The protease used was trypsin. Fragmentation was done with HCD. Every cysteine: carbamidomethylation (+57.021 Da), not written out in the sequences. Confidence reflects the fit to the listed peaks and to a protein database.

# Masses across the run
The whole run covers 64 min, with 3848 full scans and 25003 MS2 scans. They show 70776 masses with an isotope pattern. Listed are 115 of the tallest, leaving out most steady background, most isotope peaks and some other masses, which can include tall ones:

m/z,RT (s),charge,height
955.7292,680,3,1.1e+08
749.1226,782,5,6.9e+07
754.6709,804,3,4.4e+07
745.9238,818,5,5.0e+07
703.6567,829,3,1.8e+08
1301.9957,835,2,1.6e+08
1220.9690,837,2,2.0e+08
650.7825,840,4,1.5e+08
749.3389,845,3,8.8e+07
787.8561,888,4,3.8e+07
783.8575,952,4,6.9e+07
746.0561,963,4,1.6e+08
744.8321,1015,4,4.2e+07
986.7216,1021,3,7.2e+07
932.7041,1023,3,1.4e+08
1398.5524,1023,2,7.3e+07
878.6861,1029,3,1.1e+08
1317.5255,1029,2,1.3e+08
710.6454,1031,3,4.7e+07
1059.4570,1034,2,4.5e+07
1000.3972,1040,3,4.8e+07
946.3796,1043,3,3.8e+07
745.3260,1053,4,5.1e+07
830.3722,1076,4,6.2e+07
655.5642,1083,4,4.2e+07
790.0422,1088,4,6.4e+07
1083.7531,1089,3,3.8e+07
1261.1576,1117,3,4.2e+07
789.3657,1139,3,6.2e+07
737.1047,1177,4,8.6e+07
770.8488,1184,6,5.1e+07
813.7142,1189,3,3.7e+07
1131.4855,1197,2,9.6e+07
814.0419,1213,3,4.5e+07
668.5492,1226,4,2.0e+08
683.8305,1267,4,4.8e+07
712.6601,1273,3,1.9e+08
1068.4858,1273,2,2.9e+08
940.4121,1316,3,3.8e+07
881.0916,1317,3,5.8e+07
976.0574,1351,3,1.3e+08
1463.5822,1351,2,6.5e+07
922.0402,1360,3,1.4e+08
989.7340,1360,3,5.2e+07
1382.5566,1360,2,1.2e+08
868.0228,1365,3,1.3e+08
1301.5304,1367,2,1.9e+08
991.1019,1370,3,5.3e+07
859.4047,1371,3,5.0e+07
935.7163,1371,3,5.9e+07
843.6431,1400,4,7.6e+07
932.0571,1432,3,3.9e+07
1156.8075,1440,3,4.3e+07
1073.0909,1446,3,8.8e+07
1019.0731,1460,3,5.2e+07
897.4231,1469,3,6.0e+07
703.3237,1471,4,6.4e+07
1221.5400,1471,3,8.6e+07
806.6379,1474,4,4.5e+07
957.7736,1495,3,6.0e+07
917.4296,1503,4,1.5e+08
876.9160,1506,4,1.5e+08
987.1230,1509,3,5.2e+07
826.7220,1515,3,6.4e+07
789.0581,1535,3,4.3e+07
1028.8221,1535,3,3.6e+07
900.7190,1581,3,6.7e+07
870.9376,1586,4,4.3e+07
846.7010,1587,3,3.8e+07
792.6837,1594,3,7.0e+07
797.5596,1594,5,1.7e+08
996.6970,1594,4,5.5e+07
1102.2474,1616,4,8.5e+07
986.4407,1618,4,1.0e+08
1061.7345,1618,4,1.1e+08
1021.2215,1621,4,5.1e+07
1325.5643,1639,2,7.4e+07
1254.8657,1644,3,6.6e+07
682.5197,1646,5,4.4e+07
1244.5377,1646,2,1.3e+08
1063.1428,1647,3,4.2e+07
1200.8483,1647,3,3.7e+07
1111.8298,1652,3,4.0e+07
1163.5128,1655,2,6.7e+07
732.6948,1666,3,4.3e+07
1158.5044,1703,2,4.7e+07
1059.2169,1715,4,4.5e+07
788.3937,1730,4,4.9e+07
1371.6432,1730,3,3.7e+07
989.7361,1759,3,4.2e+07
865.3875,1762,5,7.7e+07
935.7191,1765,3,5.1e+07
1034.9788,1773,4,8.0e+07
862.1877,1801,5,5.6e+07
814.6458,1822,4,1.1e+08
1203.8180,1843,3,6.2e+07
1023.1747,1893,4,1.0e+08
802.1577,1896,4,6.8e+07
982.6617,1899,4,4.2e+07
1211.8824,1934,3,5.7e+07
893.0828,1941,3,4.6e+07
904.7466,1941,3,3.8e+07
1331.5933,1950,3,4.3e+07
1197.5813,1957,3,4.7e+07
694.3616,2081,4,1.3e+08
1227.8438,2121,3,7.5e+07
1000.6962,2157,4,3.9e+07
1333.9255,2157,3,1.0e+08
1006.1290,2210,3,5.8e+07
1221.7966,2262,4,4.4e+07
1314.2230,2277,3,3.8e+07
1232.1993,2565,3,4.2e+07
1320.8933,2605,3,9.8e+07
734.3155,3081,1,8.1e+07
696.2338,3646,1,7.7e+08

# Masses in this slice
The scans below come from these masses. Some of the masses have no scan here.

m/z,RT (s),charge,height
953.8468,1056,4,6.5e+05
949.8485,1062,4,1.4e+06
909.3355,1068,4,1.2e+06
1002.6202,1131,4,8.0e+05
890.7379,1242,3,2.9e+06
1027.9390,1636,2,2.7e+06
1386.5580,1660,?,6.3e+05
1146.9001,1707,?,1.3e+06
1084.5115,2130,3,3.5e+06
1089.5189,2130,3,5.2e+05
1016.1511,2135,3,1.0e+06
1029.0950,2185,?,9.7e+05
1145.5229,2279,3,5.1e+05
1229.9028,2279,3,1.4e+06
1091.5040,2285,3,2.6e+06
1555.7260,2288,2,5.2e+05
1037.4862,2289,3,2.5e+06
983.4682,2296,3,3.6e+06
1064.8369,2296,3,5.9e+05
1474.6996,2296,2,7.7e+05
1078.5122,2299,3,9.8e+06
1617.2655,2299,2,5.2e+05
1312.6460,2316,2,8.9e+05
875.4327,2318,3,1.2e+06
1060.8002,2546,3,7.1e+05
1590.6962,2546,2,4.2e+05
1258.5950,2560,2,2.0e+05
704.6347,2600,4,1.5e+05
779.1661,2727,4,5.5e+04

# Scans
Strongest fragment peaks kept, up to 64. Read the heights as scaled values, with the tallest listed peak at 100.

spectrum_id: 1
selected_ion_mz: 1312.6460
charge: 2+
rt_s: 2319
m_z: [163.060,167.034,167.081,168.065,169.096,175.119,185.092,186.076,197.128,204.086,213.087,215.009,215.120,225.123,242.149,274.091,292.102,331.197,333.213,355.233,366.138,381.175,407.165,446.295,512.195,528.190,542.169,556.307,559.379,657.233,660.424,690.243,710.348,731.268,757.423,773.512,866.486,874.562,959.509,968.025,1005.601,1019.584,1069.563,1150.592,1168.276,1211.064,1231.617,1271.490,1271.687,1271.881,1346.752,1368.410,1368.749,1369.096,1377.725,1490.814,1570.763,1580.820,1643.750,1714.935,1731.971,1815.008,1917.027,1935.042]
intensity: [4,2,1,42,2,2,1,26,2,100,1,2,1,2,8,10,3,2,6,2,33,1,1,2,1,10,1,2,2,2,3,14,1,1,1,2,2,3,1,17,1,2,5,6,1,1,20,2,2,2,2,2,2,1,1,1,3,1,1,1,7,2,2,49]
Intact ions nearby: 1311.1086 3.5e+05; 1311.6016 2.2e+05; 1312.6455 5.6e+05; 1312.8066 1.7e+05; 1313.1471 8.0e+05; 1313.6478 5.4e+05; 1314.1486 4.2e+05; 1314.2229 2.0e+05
Assignments:
168.065,HexNAc-2H2O oxonium
186.076,HexNAc-H2O oxonium
204.086,HexNAc oxonium
225.123,b(2)-NH3
242.149,b(2)
333.213,y(3)
355.233,b(3)
366.138,HexHexNAc oxonium
446.295,y(4)
528.190,Hex2HexNAc oxonium
556.307,b(5)
559.379,y(5)
660.424,y(6)
710.348,b(7)-NH3
773.512,y(7)
866.486,Y0 2+
874.562,y(8)
968.025,Y1 2+
1005.601,y(9)
1069.563,Y2 2+
1150.592,Y3 2+
1231.617,Y4 2+
1377.725,y(13)
1490.814,y(14)
1731.971,Y0
1935.042,Y1
Assignment: LQLSNGNMTLTLLSVK, glycosylated (about 892 Da of glycan, composition uncertain) 0.90

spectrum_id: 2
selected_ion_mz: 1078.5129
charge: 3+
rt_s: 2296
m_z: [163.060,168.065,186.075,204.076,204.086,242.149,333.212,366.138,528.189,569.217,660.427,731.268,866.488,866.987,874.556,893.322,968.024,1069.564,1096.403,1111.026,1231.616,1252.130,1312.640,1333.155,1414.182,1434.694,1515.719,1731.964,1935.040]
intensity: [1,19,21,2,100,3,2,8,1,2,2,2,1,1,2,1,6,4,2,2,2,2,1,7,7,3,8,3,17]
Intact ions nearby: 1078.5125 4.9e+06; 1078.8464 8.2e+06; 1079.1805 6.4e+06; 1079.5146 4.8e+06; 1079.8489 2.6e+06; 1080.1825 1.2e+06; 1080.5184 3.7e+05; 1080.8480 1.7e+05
Assignments:
168.065,HexNAc-2H2O oxonium
186.075,HexNAc-H2O oxonium
204.086,HexNAc oxonium
242.149,b(2)
333.212,y(3)
366.138,HexHexNAc oxonium
528.189,Hex2HexNAc oxonium
660.427,y(6)
866.488,Y0 2+
866.987,Y0 2+ isotope
874.556,y(8)
968.024,Y1 2+
1069.564,Y2 2+
1231.616,Y4 2+
1312.640,Y5 2+
1731.964,Y0
1935.040,Y1
Assignment: LQLSNGN(+1501.56)MTLTLLSVK 0.90

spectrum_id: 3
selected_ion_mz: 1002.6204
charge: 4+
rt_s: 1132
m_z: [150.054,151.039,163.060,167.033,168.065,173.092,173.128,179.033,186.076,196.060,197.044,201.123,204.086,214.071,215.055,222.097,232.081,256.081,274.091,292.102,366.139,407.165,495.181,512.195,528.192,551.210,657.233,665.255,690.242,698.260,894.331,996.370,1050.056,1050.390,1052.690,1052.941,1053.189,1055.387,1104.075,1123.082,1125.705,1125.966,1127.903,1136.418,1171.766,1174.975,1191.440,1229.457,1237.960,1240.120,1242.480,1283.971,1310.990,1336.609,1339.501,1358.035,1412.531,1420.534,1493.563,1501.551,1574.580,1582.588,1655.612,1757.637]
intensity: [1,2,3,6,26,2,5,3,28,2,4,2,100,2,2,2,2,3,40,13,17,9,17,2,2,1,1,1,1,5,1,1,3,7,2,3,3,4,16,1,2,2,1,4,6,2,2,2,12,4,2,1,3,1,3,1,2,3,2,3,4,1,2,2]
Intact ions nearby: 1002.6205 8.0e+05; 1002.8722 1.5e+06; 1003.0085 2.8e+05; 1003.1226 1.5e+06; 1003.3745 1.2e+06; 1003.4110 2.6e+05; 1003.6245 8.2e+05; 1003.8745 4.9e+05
Assignments: none
Assignment: unassigned

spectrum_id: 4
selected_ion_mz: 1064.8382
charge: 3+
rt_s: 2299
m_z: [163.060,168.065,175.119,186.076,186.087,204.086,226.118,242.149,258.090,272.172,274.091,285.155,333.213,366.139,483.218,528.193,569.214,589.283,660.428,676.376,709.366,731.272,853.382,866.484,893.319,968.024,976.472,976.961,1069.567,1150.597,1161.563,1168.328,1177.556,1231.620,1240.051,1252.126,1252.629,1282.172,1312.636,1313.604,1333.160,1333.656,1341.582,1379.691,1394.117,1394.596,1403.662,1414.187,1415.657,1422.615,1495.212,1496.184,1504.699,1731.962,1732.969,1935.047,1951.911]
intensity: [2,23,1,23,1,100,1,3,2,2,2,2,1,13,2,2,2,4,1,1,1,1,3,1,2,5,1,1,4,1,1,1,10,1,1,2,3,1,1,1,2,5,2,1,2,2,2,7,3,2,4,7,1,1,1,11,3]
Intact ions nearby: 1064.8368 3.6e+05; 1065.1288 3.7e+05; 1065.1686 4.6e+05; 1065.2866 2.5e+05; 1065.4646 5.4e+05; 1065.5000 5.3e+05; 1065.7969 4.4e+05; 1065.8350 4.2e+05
Assignments:
168.065,HexNAc-2H2O oxonium
186.076,HexNAc-H2O oxonium
204.086,HexNAc oxonium
242.149,b(2)
333.213,y(3)
366.139,HexHexNAc oxonium
528.193,Hex2HexNAc oxonium
660.428,y(6)
709.366,b(7)-H2O
866.484,Y0 2+
968.024,Y1 2+
1069.567,Y2 2+
1150.597,Y3 2+
1231.620,Y4 2+
1312.636,Y5 2+
1731.962,Y0
1732.969,Y0 isotope
1935.047,Y1
Assignment: LQLSNGN(+1460.53)MTLTLLSVK 0.90

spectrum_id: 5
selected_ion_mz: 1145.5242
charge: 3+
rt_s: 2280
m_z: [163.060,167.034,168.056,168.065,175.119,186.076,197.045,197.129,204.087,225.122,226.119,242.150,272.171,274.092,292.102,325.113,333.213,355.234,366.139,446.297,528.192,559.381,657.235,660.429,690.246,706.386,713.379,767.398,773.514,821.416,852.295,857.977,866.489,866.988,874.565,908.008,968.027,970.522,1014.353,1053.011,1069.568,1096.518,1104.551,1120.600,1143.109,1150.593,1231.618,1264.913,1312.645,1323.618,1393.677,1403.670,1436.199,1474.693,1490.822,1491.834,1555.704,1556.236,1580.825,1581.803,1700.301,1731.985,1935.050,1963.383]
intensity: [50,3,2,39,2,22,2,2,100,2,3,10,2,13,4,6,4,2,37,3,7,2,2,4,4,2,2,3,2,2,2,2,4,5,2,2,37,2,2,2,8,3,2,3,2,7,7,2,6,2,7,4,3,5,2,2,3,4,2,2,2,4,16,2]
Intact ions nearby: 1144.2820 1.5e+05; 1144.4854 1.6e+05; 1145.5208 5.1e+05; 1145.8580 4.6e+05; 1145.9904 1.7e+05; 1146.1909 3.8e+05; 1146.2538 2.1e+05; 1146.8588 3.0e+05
Assignments:
168.065,HexNAc-2H2O oxonium
186.076,HexNAc-H2O oxonium
204.087,HexNAc oxonium
225.122,b(2)-NH3
242.150,b(2)
333.213,y(3)
355.234,b(3)
366.139,HexHexNAc oxonium
446.297,y(4)
528.192,Hex2HexNAc oxonium
559.381,y(5)
660.429,y(6)
713.379,Y2 3+
767.398,Y3 3+
773.514,y(7)
821.416,Y4 3+
866.489,Y0 2+
866.988,Y0 2+ isotope
874.565,y(8)
968.027,Y1 2+
1069.568,Y2 2+
1150.593,Y3 2+
1231.618,Y4 2+
1312.645,Y5 2+
1490.822,y(14)
1491.834,y(14) isotope
1935.050,Y1
Assignment: LQLSNGNMTLTLLSVK with an N-glycan of about 1703 Da, composition not settled 0.90

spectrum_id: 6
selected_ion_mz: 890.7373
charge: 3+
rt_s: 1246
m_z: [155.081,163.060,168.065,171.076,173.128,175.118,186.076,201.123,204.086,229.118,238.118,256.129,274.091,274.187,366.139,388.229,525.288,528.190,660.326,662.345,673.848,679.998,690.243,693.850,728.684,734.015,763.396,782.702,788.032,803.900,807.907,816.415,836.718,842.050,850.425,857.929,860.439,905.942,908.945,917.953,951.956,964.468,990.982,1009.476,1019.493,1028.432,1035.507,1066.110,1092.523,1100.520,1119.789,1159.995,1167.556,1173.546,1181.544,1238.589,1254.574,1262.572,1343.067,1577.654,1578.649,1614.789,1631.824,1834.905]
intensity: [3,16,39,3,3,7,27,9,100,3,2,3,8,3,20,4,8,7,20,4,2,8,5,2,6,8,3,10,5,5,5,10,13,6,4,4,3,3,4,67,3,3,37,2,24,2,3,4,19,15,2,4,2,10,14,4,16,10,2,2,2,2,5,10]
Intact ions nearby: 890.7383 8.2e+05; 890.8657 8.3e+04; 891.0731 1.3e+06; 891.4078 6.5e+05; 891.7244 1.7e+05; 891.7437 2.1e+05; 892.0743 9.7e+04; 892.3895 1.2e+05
Assignments:
155.081,int. GP
168.065,HexNAc-2H2O oxonium
175.118,y(1)
186.076,HexNAc-H2O oxonium
201.123,a(2)
204.086,HexNAc oxonium
229.118,b(2)
238.118,int. GPT-H2O
256.129,int. GPT
274.187,y(2)
366.139,HexHexNAc oxonium
388.229,y(3)
525.288,y(4)
528.190,Hex2HexNAc oxonium
662.345,y(5)
673.848,y(12) 2+
679.998,Y2 3+
693.850,y(13)-NH3 2+
728.684,Y2+Fuc 3+
734.015,Y3 3+
763.396,y(6)
788.032,Y4 3+
816.415,Y0 2+
842.050,Y5 3+
850.425,y(7)
917.953,Y1 2+
964.468,y(8)
990.982,Y1+Fuc 2+
1019.493,Y2 2+
1035.507,y(9)
1092.523,Y2+Fuc 2+
1100.520,Y3 2+
1181.544,Y4 2+
1262.572,Y5 2+
1631.824,Y0
1834.905,Y1
Assignment: DLGPTLANSTHHNVR plus an N-glycan near 1038 Da; its composition is open 0.90

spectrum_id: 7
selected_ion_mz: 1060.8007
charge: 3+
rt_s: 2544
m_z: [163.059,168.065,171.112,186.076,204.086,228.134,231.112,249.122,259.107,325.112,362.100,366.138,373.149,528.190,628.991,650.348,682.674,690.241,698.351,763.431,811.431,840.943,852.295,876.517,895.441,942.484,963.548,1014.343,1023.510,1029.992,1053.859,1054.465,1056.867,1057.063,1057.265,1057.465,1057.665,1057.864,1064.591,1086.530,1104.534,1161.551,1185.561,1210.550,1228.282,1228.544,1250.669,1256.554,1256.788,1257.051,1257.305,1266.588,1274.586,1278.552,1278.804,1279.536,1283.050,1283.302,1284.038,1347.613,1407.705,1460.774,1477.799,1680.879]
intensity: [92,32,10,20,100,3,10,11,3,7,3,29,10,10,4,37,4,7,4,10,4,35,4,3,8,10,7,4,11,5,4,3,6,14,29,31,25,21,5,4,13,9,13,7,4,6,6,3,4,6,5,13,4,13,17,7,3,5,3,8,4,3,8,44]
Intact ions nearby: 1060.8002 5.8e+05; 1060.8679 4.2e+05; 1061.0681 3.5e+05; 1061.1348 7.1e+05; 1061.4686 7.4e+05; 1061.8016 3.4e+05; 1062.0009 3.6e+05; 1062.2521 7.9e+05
Assignments:
168.065,HexNAc-2H2O oxonium
186.076,HexNAc-H2O oxonium
204.086,HexNAc oxonium
228.134,b(2)
231.112,int. FT-H2O
249.122,int. FT
366.138,HexHexNAc oxonium
528.190,Hex2HexNAc oxonium
650.348,y(6)
682.674,Y3 3+
698.351,b(6)-NH3
763.431,y(7)
811.431,b(7)-NH3
840.943,Y1 2+
876.517,y(8)
942.484,Y2 2+
963.548,y(9)
1023.510,Y3 2+
1064.591,y(10)
1104.534,Y4 2+
1185.561,Y5 2+
1250.669,y(11)
1477.799,Y0
1680.879,Y1
Assignment: LN(+1702.58)WTSLLPASFTK 0.90

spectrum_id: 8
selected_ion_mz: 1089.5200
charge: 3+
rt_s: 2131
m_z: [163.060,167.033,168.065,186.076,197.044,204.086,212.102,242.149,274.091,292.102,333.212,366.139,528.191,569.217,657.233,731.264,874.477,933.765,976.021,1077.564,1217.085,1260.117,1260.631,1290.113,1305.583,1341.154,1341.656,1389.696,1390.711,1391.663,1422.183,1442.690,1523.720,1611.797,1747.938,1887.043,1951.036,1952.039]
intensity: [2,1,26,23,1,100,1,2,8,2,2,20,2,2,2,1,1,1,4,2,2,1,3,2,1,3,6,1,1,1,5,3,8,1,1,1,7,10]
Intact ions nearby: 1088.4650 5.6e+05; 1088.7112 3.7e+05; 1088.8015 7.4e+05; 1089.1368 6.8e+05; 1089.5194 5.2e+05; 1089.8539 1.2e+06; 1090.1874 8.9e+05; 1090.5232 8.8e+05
Assignments: none
Assignment: unassigned

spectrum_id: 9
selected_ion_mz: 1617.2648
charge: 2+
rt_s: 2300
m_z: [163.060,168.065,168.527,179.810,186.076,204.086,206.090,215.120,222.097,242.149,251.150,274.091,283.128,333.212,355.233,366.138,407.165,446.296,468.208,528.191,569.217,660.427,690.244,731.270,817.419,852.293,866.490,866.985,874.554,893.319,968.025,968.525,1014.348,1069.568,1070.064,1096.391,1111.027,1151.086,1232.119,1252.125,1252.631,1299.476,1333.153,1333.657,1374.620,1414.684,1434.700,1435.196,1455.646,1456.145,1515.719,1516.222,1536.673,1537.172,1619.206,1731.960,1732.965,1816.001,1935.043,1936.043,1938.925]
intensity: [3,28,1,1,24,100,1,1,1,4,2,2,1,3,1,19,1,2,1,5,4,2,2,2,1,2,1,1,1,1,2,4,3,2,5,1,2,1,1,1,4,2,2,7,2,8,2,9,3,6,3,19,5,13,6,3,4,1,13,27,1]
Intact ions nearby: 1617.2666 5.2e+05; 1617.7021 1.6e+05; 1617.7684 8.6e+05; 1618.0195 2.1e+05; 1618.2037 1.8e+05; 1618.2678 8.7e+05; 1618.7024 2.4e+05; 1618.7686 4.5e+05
Assignments:
168.065,HexNAc-2H2O oxonium
186.076,HexNAc-H2O oxonium
204.086,HexNAc oxonium
242.149,b(2)
333.212,y(3)
355.233,b(3)
366.138,HexHexNAc oxonium
446.296,y(4)
528.191,Hex2HexNAc oxonium
660.427,y(6)
866.490,Y0 2+
866.985,Y0 2+ isotope
874.554,y(8)
968.025,Y1 2+
968.525,Y1 2+ isotope
1069.568,Y2 2+
1731.960,Y0
1732.965,Y0 isotope
1935.043,Y1
1936.043,Y1 isotope
Assignment: LQLSNGN(+1501.56)MTLTLLSVK 0.90

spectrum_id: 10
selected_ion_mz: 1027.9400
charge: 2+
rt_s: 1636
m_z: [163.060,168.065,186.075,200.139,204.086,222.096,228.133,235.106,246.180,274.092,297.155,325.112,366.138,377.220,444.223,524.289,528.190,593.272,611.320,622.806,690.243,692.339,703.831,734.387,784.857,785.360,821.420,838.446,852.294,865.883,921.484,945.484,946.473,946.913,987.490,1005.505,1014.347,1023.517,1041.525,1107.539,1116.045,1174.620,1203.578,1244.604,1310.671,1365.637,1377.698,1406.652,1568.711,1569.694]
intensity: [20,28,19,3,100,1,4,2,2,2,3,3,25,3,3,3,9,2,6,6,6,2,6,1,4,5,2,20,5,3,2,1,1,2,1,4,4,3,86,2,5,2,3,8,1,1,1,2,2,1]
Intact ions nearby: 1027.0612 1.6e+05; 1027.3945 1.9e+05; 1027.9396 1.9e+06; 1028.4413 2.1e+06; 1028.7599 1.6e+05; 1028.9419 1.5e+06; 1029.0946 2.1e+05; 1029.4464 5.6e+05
Assignments:
168.065,HexNAc-2H2O oxonium
186.075,HexNAc-H2O oxonium
200.139,a(2)
204.086,HexNAc oxonium
228.133,b(2)
235.106,int. SF
246.180,y(2)
297.155,b(3)-H2O
366.138,HexHexNAc oxonium
377.220,y(3)
444.223,b(4)-H2O
524.289,y(4)
528.190,Hex2HexNAc oxonium
593.272,b(5)
611.320,y(5)
622.806,Y2 2+
692.339,b(6)
703.831,Y3 2+
784.857,Y4 2+
785.360,Y4 2+ isotope
838.446,Y0
865.883,Y5 2+
1041.525,Y1
1244.604,Y2
1406.652,Y3
1568.711,Y4
Assignment: N(+1216.42)ISFMVK 0.90

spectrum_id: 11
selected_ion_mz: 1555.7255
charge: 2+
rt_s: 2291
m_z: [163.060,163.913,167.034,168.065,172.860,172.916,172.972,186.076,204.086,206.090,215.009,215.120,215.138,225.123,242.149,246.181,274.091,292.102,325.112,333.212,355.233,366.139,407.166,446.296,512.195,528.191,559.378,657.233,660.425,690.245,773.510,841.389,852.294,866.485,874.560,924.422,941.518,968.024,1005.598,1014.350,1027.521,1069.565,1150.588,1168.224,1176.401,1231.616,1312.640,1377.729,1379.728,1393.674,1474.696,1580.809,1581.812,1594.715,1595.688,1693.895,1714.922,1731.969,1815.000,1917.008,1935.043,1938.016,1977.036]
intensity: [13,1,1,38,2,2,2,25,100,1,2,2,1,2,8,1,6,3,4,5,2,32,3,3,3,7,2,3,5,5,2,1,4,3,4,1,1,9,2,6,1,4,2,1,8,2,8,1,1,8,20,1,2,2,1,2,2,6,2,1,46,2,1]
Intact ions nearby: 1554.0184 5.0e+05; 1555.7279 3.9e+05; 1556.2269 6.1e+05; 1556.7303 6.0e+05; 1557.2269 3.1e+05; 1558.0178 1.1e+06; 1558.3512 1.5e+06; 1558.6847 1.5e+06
Assignments:
168.065,HexNAc-2H2O oxonium
186.076,HexNAc-H2O oxonium
204.086,HexNAc oxonium
215.138,int. TL
225.123,b(2)-NH3
242.149,b(2)
246.181,y(2)
333.212,y(3)
355.233,b(3)
366.139,HexHexNAc oxonium
446.296,y(4)
528.191,Hex2HexNAc oxonium
559.378,y(5)
660.425,y(6)
773.510,y(7)
841.389,b(8)-NH3
866.485,Y0 2+
874.560,y(8)
968.024,Y1 2+
1005.598,y(9)
1069.565,Y2 2+
1150.588,Y3 2+
1231.616,Y4 2+
1312.640,Y5 2+
1377.729,y(13)
1731.969,Y0
1935.043,Y1
Assignment: LQLSNGNMTLTLLSVK with an N-glycan of about 1378 Da, composition not settled 0.90

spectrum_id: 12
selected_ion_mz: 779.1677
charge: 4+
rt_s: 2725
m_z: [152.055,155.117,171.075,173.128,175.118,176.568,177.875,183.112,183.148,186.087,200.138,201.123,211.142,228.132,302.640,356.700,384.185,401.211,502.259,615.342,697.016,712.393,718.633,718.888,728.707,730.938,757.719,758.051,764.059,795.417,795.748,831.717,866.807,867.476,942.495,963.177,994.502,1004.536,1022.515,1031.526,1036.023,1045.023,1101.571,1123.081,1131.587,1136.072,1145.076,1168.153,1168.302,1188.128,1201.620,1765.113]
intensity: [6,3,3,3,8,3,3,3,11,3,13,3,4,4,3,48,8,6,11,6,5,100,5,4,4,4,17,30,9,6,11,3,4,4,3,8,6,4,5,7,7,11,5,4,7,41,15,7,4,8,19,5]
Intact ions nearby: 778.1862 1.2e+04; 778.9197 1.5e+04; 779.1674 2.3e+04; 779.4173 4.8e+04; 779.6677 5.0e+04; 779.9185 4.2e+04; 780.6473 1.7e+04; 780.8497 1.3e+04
Assignments:
173.128,int. LS-CO
175.118,y(1)
183.112,int. LS-H2O
183.148,int. IP-CO
200.138,a(2)
201.123,int. LS
211.142,int. IP
228.132,b(2)
356.700,y(6) 2+
384.185,y(3)-NH3
401.211,y(3)
502.259,y(4)
615.342,y(5)
697.016,b(18) 3+
712.393,y(6)
994.502,b(17) 2+
1036.023,b(18)-H2O 2+
1045.023,b(18) 2+
1101.571,b(19) 2+
1136.072,b(20)-H2O 2+
1145.076,b(20) 2+
1201.620,b(21) 2+
Assignment: NLTQDEMQRMSTRVLLATLSIPITPER 0.90

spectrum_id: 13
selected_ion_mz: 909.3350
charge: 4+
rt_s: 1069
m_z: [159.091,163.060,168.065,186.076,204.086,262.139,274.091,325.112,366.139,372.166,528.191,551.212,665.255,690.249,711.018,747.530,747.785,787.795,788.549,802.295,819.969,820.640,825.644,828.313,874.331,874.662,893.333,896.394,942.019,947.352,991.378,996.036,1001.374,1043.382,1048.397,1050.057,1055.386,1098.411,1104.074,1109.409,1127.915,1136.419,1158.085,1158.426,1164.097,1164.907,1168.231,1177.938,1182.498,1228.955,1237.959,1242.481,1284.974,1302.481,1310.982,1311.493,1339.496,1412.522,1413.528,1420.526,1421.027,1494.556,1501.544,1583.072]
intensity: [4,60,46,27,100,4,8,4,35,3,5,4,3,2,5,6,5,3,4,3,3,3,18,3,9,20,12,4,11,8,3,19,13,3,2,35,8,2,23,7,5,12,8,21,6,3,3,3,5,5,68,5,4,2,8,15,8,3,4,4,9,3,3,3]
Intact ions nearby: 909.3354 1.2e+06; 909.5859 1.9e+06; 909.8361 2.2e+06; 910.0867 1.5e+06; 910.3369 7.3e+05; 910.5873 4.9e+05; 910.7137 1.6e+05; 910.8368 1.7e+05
Assignments:
159.091,imm. W
168.065,HexNAc-2H2O oxonium
186.076,HexNAc-H2O oxonium
204.086,HexNAc oxonium
262.139,y(2)
366.139,HexHexNAc oxonium
372.166,b(3)
528.191,Hex2HexNAc oxonium
551.212,y(4)
665.255,y(5)
825.644,Y1 3+
828.313,y(6)
874.331,Y1+Fuc 3+
874.662,Y1+Fuc 3+ isotope
893.333,Y2 3+
942.019,Y2+Fuc 3+
947.352,Y3 3+
991.378,y(7)
1001.374,Y4 3+
1043.382,y(17) 2+
1048.397,y(8)
1055.386,Y5 3+
1136.419,Y0 2+
1237.959,Y1 2+
1242.481,y(10)
1310.982,Y1+Fuc 2+
1311.493,Y1+Fuc 2+ isotope
1339.496,Y2 2+
1412.522,Y2+Fuc 2+
1420.526,Y3 2+
1421.027,Y3 2+ isotope
1501.544,Y4 2+
Assignment: WGQNCSCHHGGYYNCEDK with an N-glycan of about 1362 Da, composition not settled 0.90

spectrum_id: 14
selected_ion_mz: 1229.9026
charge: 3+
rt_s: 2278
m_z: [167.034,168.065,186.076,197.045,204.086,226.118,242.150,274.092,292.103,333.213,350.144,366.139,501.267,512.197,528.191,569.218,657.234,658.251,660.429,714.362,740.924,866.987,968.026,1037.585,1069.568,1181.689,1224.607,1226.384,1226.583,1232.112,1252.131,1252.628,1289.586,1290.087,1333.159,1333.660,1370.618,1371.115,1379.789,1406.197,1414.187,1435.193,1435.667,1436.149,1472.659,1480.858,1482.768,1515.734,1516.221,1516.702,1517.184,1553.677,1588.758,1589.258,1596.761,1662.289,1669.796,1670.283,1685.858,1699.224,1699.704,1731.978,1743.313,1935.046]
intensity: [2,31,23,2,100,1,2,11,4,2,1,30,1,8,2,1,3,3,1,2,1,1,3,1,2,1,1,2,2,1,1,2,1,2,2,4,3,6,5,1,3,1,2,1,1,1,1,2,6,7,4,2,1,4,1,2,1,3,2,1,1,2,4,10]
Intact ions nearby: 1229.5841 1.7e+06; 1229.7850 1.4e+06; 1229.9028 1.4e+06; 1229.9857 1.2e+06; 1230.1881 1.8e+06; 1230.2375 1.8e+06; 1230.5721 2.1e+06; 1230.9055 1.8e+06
Assignments:
168.065,HexNAc-2H2O oxonium
186.076,HexNAc-H2O oxonium
204.086,HexNAc oxonium
242.150,b(2)
333.213,y(3)
366.139,HexHexNAc oxonium
512.197,HexHexNAcFuc oxonium
528.191,Hex2HexNAc oxonium
660.429,y(6)
968.026,Y1 2+
1069.568,Y2 2+
1731.978,Y0
1935.046,Y1
Assignment: LQLSNGNMTLTLLSVK carrying about 1956 Da of N-glycan of unsettled composition 0.90

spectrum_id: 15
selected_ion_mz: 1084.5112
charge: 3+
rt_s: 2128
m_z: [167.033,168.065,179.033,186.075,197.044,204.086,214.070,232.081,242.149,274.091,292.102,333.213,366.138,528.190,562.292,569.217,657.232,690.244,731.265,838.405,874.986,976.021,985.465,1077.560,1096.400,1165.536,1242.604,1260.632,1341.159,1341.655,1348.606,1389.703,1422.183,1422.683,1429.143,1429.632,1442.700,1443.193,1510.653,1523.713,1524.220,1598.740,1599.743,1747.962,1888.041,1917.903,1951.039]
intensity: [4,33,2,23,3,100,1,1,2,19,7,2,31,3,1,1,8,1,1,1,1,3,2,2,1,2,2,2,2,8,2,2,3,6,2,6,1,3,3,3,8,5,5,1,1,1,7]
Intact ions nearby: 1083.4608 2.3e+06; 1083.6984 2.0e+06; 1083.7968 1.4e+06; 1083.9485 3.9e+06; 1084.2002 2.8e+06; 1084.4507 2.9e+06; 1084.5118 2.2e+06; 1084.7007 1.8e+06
Assignments: none
Assignment: no confident match

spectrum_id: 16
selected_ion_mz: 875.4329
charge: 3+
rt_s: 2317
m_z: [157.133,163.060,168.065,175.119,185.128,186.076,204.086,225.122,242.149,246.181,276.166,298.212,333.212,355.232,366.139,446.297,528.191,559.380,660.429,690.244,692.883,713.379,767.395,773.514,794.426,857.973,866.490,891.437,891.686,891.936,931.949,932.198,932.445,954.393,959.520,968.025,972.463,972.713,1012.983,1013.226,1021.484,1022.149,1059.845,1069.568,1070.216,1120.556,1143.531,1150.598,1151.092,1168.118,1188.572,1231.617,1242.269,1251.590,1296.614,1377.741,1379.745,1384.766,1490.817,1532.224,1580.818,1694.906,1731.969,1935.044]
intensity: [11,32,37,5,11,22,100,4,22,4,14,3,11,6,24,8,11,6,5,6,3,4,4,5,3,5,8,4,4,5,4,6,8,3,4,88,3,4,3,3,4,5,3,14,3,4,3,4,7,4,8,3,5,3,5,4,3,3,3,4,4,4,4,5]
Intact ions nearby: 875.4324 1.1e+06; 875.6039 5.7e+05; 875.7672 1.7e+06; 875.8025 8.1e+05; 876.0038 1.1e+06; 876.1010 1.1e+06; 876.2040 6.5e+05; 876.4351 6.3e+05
Assignments:
168.065,HexNAc-2H2O oxonium
186.076,HexNAc-H2O oxonium
204.086,HexNAc oxonium
225.122,b(2)-NH3
242.149,b(2)
246.181,y(2)
333.212,y(3)
355.232,b(3)
366.139,HexHexNAc oxonium
446.297,y(4)
528.191,Hex2HexNAc oxonium
559.380,y(5)
660.429,y(6)
713.379,Y2 3+
767.395,Y3 3+
773.514,y(7)
866.490,Y0 2+
968.025,Y1 2+
1069.568,Y2 2+
1150.598,Y3 2+
1151.092,Y3 2+ isotope
1231.617,Y4 2+
1377.741,y(13)
1490.817,y(14)
1731.969,Y0
1935.044,Y1
Assignment: LQLSNGN(+892.32)MTLTLLSVK 0.90

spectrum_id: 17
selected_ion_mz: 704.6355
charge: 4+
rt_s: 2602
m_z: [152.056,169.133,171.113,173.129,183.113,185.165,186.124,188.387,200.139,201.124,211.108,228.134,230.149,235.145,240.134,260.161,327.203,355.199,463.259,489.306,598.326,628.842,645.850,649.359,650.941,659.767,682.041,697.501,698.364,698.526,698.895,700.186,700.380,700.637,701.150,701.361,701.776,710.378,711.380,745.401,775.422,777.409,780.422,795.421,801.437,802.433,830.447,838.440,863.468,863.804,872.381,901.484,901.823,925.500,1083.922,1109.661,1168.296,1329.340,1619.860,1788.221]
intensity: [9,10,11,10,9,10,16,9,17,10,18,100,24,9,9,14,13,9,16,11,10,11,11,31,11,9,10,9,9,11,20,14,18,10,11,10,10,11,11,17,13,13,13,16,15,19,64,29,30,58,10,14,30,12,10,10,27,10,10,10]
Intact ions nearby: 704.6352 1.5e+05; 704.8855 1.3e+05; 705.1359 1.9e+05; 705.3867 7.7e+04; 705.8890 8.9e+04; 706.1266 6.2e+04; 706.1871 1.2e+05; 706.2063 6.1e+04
Assignments:
171.113,int. GL
173.129,int. SI-CO
183.113,int. SI-H2O
200.139,a(2)
201.124,int. SI
211.108,b(2)-NH3
228.134,b(2)
230.149,int. TK
260.161,y(2)
327.203,b(3)
463.259,y(8) 2+
489.306,y(4)
628.842,b(12) 2+
649.359,y(12) 2+
698.895,y(13) 2+
700.380,precursor-NH3 4+
700.637,precursor-NH3 4+ isotope
710.378,b(13) 2+
780.422,y(14) 2+
801.437,y(22) 3+
830.447,y(23) 3+
863.468,y(24) 3+
863.804,y(24) 3+ isotope
901.484,y(25) 3+
901.823,y(25) 3+ isotope
925.500,y(8)
Assignment: INVSGLTTKNLDYVATSIHEAVTKIQ 0.90

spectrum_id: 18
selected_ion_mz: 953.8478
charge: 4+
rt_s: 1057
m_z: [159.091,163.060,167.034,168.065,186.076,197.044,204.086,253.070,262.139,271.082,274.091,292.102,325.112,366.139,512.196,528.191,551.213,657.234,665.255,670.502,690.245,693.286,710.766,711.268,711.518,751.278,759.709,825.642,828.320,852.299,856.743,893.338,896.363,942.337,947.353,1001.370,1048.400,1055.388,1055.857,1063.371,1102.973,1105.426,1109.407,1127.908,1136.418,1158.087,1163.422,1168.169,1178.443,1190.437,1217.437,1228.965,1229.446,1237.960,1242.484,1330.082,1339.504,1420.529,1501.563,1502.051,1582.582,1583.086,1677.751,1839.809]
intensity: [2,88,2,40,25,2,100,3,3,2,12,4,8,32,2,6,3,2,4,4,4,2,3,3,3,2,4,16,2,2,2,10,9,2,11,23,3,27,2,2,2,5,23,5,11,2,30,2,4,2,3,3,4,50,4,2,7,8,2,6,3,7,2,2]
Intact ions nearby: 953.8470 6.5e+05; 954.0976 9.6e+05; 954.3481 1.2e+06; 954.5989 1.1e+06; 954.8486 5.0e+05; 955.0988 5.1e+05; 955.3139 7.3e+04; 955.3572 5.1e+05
Assignments:
159.091,imm. W
168.065,HexNAc-2H2O oxonium
186.076,HexNAc-H2O oxonium
204.086,HexNAc oxonium
262.139,y(2)
366.139,HexHexNAc oxonium
528.191,Hex2HexNAc oxonium
551.213,y(4)
665.255,y(5)
710.766,Y3 4+
751.278,Y4 4+
825.642,Y1 3+
828.320,y(6)
893.338,Y2 3+
942.337,y(15)-NH3 2+
947.353,Y3 3+
1001.370,Y4 3+
1048.400,y(8)
1055.388,Y5 3+
1063.371,b(17) 2+
1105.426,y(9)
1136.418,Y0 2+
1237.960,Y1 2+
1242.484,y(10)
1339.504,Y2 2+
1420.529,Y3 2+
1501.563,Y4 2+
1582.582,Y5 2+
1583.086,Y5 2+ isotope
Assignment: WGQNCSCHHGGYYNCEDK plus an N-glycan near 1541 Da; its composition is open 0.90

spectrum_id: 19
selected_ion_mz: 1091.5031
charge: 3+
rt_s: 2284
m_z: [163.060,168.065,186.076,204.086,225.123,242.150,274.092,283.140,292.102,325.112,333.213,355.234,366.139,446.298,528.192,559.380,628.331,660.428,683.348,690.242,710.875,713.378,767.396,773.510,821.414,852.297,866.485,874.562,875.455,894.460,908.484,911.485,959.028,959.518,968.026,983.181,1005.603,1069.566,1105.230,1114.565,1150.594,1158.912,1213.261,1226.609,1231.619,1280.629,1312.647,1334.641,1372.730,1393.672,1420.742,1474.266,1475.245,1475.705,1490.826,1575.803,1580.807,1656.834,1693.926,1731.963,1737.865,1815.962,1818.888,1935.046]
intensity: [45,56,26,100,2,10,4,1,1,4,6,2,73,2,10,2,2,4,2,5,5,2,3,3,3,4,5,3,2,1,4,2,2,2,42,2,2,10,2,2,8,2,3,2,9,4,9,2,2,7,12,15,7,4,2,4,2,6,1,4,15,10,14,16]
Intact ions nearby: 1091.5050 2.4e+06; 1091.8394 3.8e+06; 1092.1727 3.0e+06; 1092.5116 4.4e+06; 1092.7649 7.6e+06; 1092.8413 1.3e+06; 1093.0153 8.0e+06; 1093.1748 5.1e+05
Assignments:
168.065,HexNAc-2H2O oxonium
186.076,HexNAc-H2O oxonium
204.086,HexNAc oxonium
225.123,b(2)-NH3
242.150,b(2)
333.213,y(3)
355.234,b(3)
366.139,HexHexNAc oxonium
446.298,y(4)
528.192,Hex2HexNAc oxonium
559.380,y(5)
660.428,y(6)
713.378,Y2 3+
767.396,Y3 3+
773.510,y(7)
821.414,Y4 3+
866.485,Y0 2+
874.562,y(8)
968.026,Y1 2+
1005.603,y(9)
1069.566,Y2 2+
1150.594,Y3 2+
1231.619,Y4 2+
1312.647,Y5 2+
1490.826,y(14)
1731.963,Y0
1935.046,Y1
Assignment: LQLSNGNMTLTLLSVK, glycosylated (about 1541 Da of glycan, composition uncertain) 0.90

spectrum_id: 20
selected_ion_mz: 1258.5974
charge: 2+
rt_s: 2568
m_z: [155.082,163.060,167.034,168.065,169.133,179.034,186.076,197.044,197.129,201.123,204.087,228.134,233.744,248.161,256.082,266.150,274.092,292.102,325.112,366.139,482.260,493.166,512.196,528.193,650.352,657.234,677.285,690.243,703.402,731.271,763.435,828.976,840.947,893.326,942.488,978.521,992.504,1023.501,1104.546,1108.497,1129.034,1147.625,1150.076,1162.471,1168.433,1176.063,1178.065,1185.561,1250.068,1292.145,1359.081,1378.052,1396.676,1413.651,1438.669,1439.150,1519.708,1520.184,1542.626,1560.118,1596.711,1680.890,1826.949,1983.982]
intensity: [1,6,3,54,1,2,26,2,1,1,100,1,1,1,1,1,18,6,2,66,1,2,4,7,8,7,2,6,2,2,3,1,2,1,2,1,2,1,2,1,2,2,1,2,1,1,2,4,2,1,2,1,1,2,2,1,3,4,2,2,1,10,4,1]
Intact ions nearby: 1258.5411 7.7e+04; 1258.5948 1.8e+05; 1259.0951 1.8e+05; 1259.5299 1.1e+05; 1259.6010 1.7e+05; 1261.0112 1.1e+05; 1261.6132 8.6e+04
Assignments:
168.065,HexNAc-2H2O oxonium
186.076,HexNAc-H2O oxonium
201.123,int. SL
204.087,HexNAc oxonium
228.134,b(2)
248.161,y(2)
366.139,HexHexNAc oxonium
482.260,y(4)
512.196,HexHexNAcFuc oxonium
528.193,Hex2HexNAc oxonium
650.352,y(6)
763.435,y(7)
840.947,Y1 2+
942.488,Y2 2+
1104.546,Y4 2+
1185.561,Y5 2+
1680.890,Y1
1826.949,Y1+Fuc
Assignment: LNWTSLLPASFTK plus an N-glycan near 1038 Da; its composition is open 0.90

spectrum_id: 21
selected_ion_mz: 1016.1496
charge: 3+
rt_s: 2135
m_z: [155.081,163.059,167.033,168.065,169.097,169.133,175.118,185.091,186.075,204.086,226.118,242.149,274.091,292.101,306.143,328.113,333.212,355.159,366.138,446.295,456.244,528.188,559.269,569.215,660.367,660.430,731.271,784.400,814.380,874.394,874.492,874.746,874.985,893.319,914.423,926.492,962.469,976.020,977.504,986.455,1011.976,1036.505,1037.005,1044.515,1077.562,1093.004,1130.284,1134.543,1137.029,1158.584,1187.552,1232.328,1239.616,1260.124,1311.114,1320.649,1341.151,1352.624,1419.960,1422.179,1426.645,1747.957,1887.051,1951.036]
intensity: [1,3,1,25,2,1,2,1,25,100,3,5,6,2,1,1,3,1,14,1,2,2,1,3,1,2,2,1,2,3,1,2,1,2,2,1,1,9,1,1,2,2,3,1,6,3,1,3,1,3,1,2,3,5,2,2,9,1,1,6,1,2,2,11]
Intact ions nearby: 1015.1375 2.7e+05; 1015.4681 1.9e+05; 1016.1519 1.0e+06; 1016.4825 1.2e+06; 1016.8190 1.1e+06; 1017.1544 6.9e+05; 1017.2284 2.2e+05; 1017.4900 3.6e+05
Assignments:
168.065,HexNAc-2H2O oxonium
186.075,HexNAc-H2O oxonium
204.086,HexNAc oxonium
242.149,b(2)
333.212,y(3)
366.138,HexHexNAc oxonium
446.295,y(4)
528.188,Hex2HexNAc oxonium
660.430,y(6)
976.020,Y1 2+
1077.562,Y2 2+
1158.584,Y3 2+
1239.616,Y4 2+
1320.649,Y5 2+
1747.957,Y0
1951.036,Y1
Assignment: LQLSNGNM(+15.99)TLTLLSVK carrying about 1298 Da of N-glycan of unsettled composition 0.90

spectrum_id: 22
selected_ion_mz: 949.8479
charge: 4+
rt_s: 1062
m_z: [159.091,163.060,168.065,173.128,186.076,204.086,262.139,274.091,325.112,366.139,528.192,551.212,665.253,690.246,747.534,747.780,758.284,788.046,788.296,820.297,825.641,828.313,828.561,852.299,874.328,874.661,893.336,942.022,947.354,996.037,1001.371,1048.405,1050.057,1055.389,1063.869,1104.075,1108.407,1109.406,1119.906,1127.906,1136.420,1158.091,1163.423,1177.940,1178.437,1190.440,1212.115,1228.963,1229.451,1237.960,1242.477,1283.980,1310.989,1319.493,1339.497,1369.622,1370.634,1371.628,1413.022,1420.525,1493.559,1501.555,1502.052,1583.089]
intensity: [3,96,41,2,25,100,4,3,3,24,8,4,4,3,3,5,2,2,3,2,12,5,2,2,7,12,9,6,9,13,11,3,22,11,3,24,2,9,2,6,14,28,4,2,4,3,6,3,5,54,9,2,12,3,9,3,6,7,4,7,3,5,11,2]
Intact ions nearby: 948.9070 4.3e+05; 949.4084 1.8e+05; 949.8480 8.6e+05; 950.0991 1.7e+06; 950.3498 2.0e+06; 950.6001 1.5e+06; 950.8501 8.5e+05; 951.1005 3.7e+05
Assignments:
159.091,imm. W
168.065,HexNAc-2H2O oxonium
186.076,HexNAc-H2O oxonium
204.086,HexNAc oxonium
262.139,y(2)
366.139,HexHexNAc oxonium
528.192,Hex2HexNAc oxonium
551.212,y(4)
665.253,y(5)
825.641,Y1 3+
828.313,y(6)
874.328,Y1+Fuc 3+
874.661,Y1+Fuc 3+ isotope
893.336,Y2 3+
942.022,Y2+Fuc 3+
947.354,Y3 3+
1001.371,Y4 3+
1048.405,y(8)
1055.389,Y5 3+
1136.420,Y0 2+
1237.960,Y1 2+
1242.477,y(10)
1310.989,Y1+Fuc 2+
1339.497,Y2 2+
1420.525,Y3 2+
1501.555,Y4 2+
1502.052,Y4 2+ isotope
Assignment: WGQNCSCHHGGYYNCEDK, glycosylated (about 1525 Da of glycan, composition uncertain) 0.90

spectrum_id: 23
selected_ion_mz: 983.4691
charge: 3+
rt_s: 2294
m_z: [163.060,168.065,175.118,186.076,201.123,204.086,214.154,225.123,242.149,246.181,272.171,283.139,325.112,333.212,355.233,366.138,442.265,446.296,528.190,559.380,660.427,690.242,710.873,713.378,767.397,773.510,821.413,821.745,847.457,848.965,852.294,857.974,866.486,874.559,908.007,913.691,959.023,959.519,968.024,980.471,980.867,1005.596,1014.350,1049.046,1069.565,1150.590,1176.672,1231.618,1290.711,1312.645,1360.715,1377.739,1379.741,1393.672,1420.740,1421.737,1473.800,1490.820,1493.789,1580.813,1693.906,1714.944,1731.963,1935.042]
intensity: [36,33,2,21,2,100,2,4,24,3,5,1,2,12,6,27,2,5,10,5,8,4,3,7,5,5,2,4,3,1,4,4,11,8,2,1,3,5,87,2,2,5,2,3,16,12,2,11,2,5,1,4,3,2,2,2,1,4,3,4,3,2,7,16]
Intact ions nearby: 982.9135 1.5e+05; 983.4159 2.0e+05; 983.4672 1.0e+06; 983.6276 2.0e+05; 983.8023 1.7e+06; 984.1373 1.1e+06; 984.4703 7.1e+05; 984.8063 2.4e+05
Assignments:
168.065,HexNAc-2H2O oxonium
186.076,HexNAc-H2O oxonium
201.123,int. LS
204.086,HexNAc oxonium
214.154,a(2)
225.123,b(2)-NH3
242.149,b(2)
246.181,y(2)
333.212,y(3)
355.233,b(3)
366.138,HexHexNAc oxonium
442.265,b(4)
446.296,y(4)
528.190,Hex2HexNAc oxonium
559.380,y(5)
660.427,y(6)
713.378,Y2 3+
767.397,Y3 3+
773.510,y(7)
821.413,Y4 3+
821.745,Y4 3+ isotope
866.486,Y0 2+
874.559,y(8)
968.024,Y1 2+
1005.596,y(9)
1069.565,Y2 2+
1150.590,Y3 2+
1176.672,y(11)
1231.618,Y4 2+
1290.711,y(12)
1312.645,Y5 2+
1360.715,y(13)-NH3
1377.739,y(13)
1473.800,y(14)-NH3
1490.820,y(14)
1731.963,Y0
1935.042,Y1
Assignment: LQLSNGN(+1216.42)MTLTLLSVK 0.90

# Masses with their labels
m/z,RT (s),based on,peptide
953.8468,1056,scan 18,"WGQNCSCHHGGYYNCEDK, glycosylated (about 1541 Da of glycan, composition uncertain)"
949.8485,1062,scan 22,"WGQNCSCHHGGYYNCEDK, glycosylated (about 1525 Da of glycan, composition uncertain)"
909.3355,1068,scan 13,WGQNCSCHHGGYYNCEDK plus an N-glycan near 1362 Da; its composition is open
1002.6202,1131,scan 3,unassigned
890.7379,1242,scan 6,DLGPTLANSTHHNVR carrying about 1038 Da of N-glycan of unsettled composition
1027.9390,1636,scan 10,N(+1216.42)ISFMVK
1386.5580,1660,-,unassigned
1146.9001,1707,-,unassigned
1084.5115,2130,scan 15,unassigned
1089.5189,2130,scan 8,unassigned
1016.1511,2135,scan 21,LQLSNGNM(+15.99)TLTLLSVK plus an N-glycan near 1298 Da; its composition is open
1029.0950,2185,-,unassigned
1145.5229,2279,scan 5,"LQLSNGNMTLTLLSVK, glycosylated (about 1703 Da of glycan, composition uncertain)"
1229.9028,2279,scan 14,"LQLSNGNMTLTLLSVK, glycosylated (about 1956 Da of glycan, composition uncertain)"
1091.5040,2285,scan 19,"LQLSNGNMTLTLLSVK with an N-glycan of about 1541 Da, composition not settled"
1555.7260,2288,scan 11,"LQLSNGNMTLTLLSVK with an N-glycan of about 1378 Da, composition not settled"
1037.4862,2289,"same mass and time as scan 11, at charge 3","LQLSNGNMTLTLLSVK with an N-glycan of about 1378 Da, composition not settled"
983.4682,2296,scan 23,LQLSNGN(+1216.42)MTLTLLSVK
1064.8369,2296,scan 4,LQLSNGN(+1460.53)MTLTLLSVK
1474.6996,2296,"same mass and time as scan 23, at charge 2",LQLSNGN(+1216.42)MTLTLLSVK
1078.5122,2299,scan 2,LQLSNGN(+1501.56)MTLTLLSVK
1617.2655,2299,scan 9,LQLSNGN(+1501.56)MTLTLLSVK
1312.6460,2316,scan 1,"LQLSNGNMTLTLLSVK, glycosylated (about 892 Da of glycan, composition uncertain)"
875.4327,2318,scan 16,LQLSNGN(+892.32)MTLTLLSVK
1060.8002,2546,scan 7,LN(+1702.58)WTSLLPASFTK
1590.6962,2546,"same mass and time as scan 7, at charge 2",LN(+1702.58)WTSLLPASFTK
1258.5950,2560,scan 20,"LNWTSLLPASFTK, glycosylated (about 1038 Da of glycan, composition uncertain)"
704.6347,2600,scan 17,INVSGLTTKNLDYVATSIHEAVTKIQ
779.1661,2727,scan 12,NLTQDEMQRMSTRVLLATLSIPITPER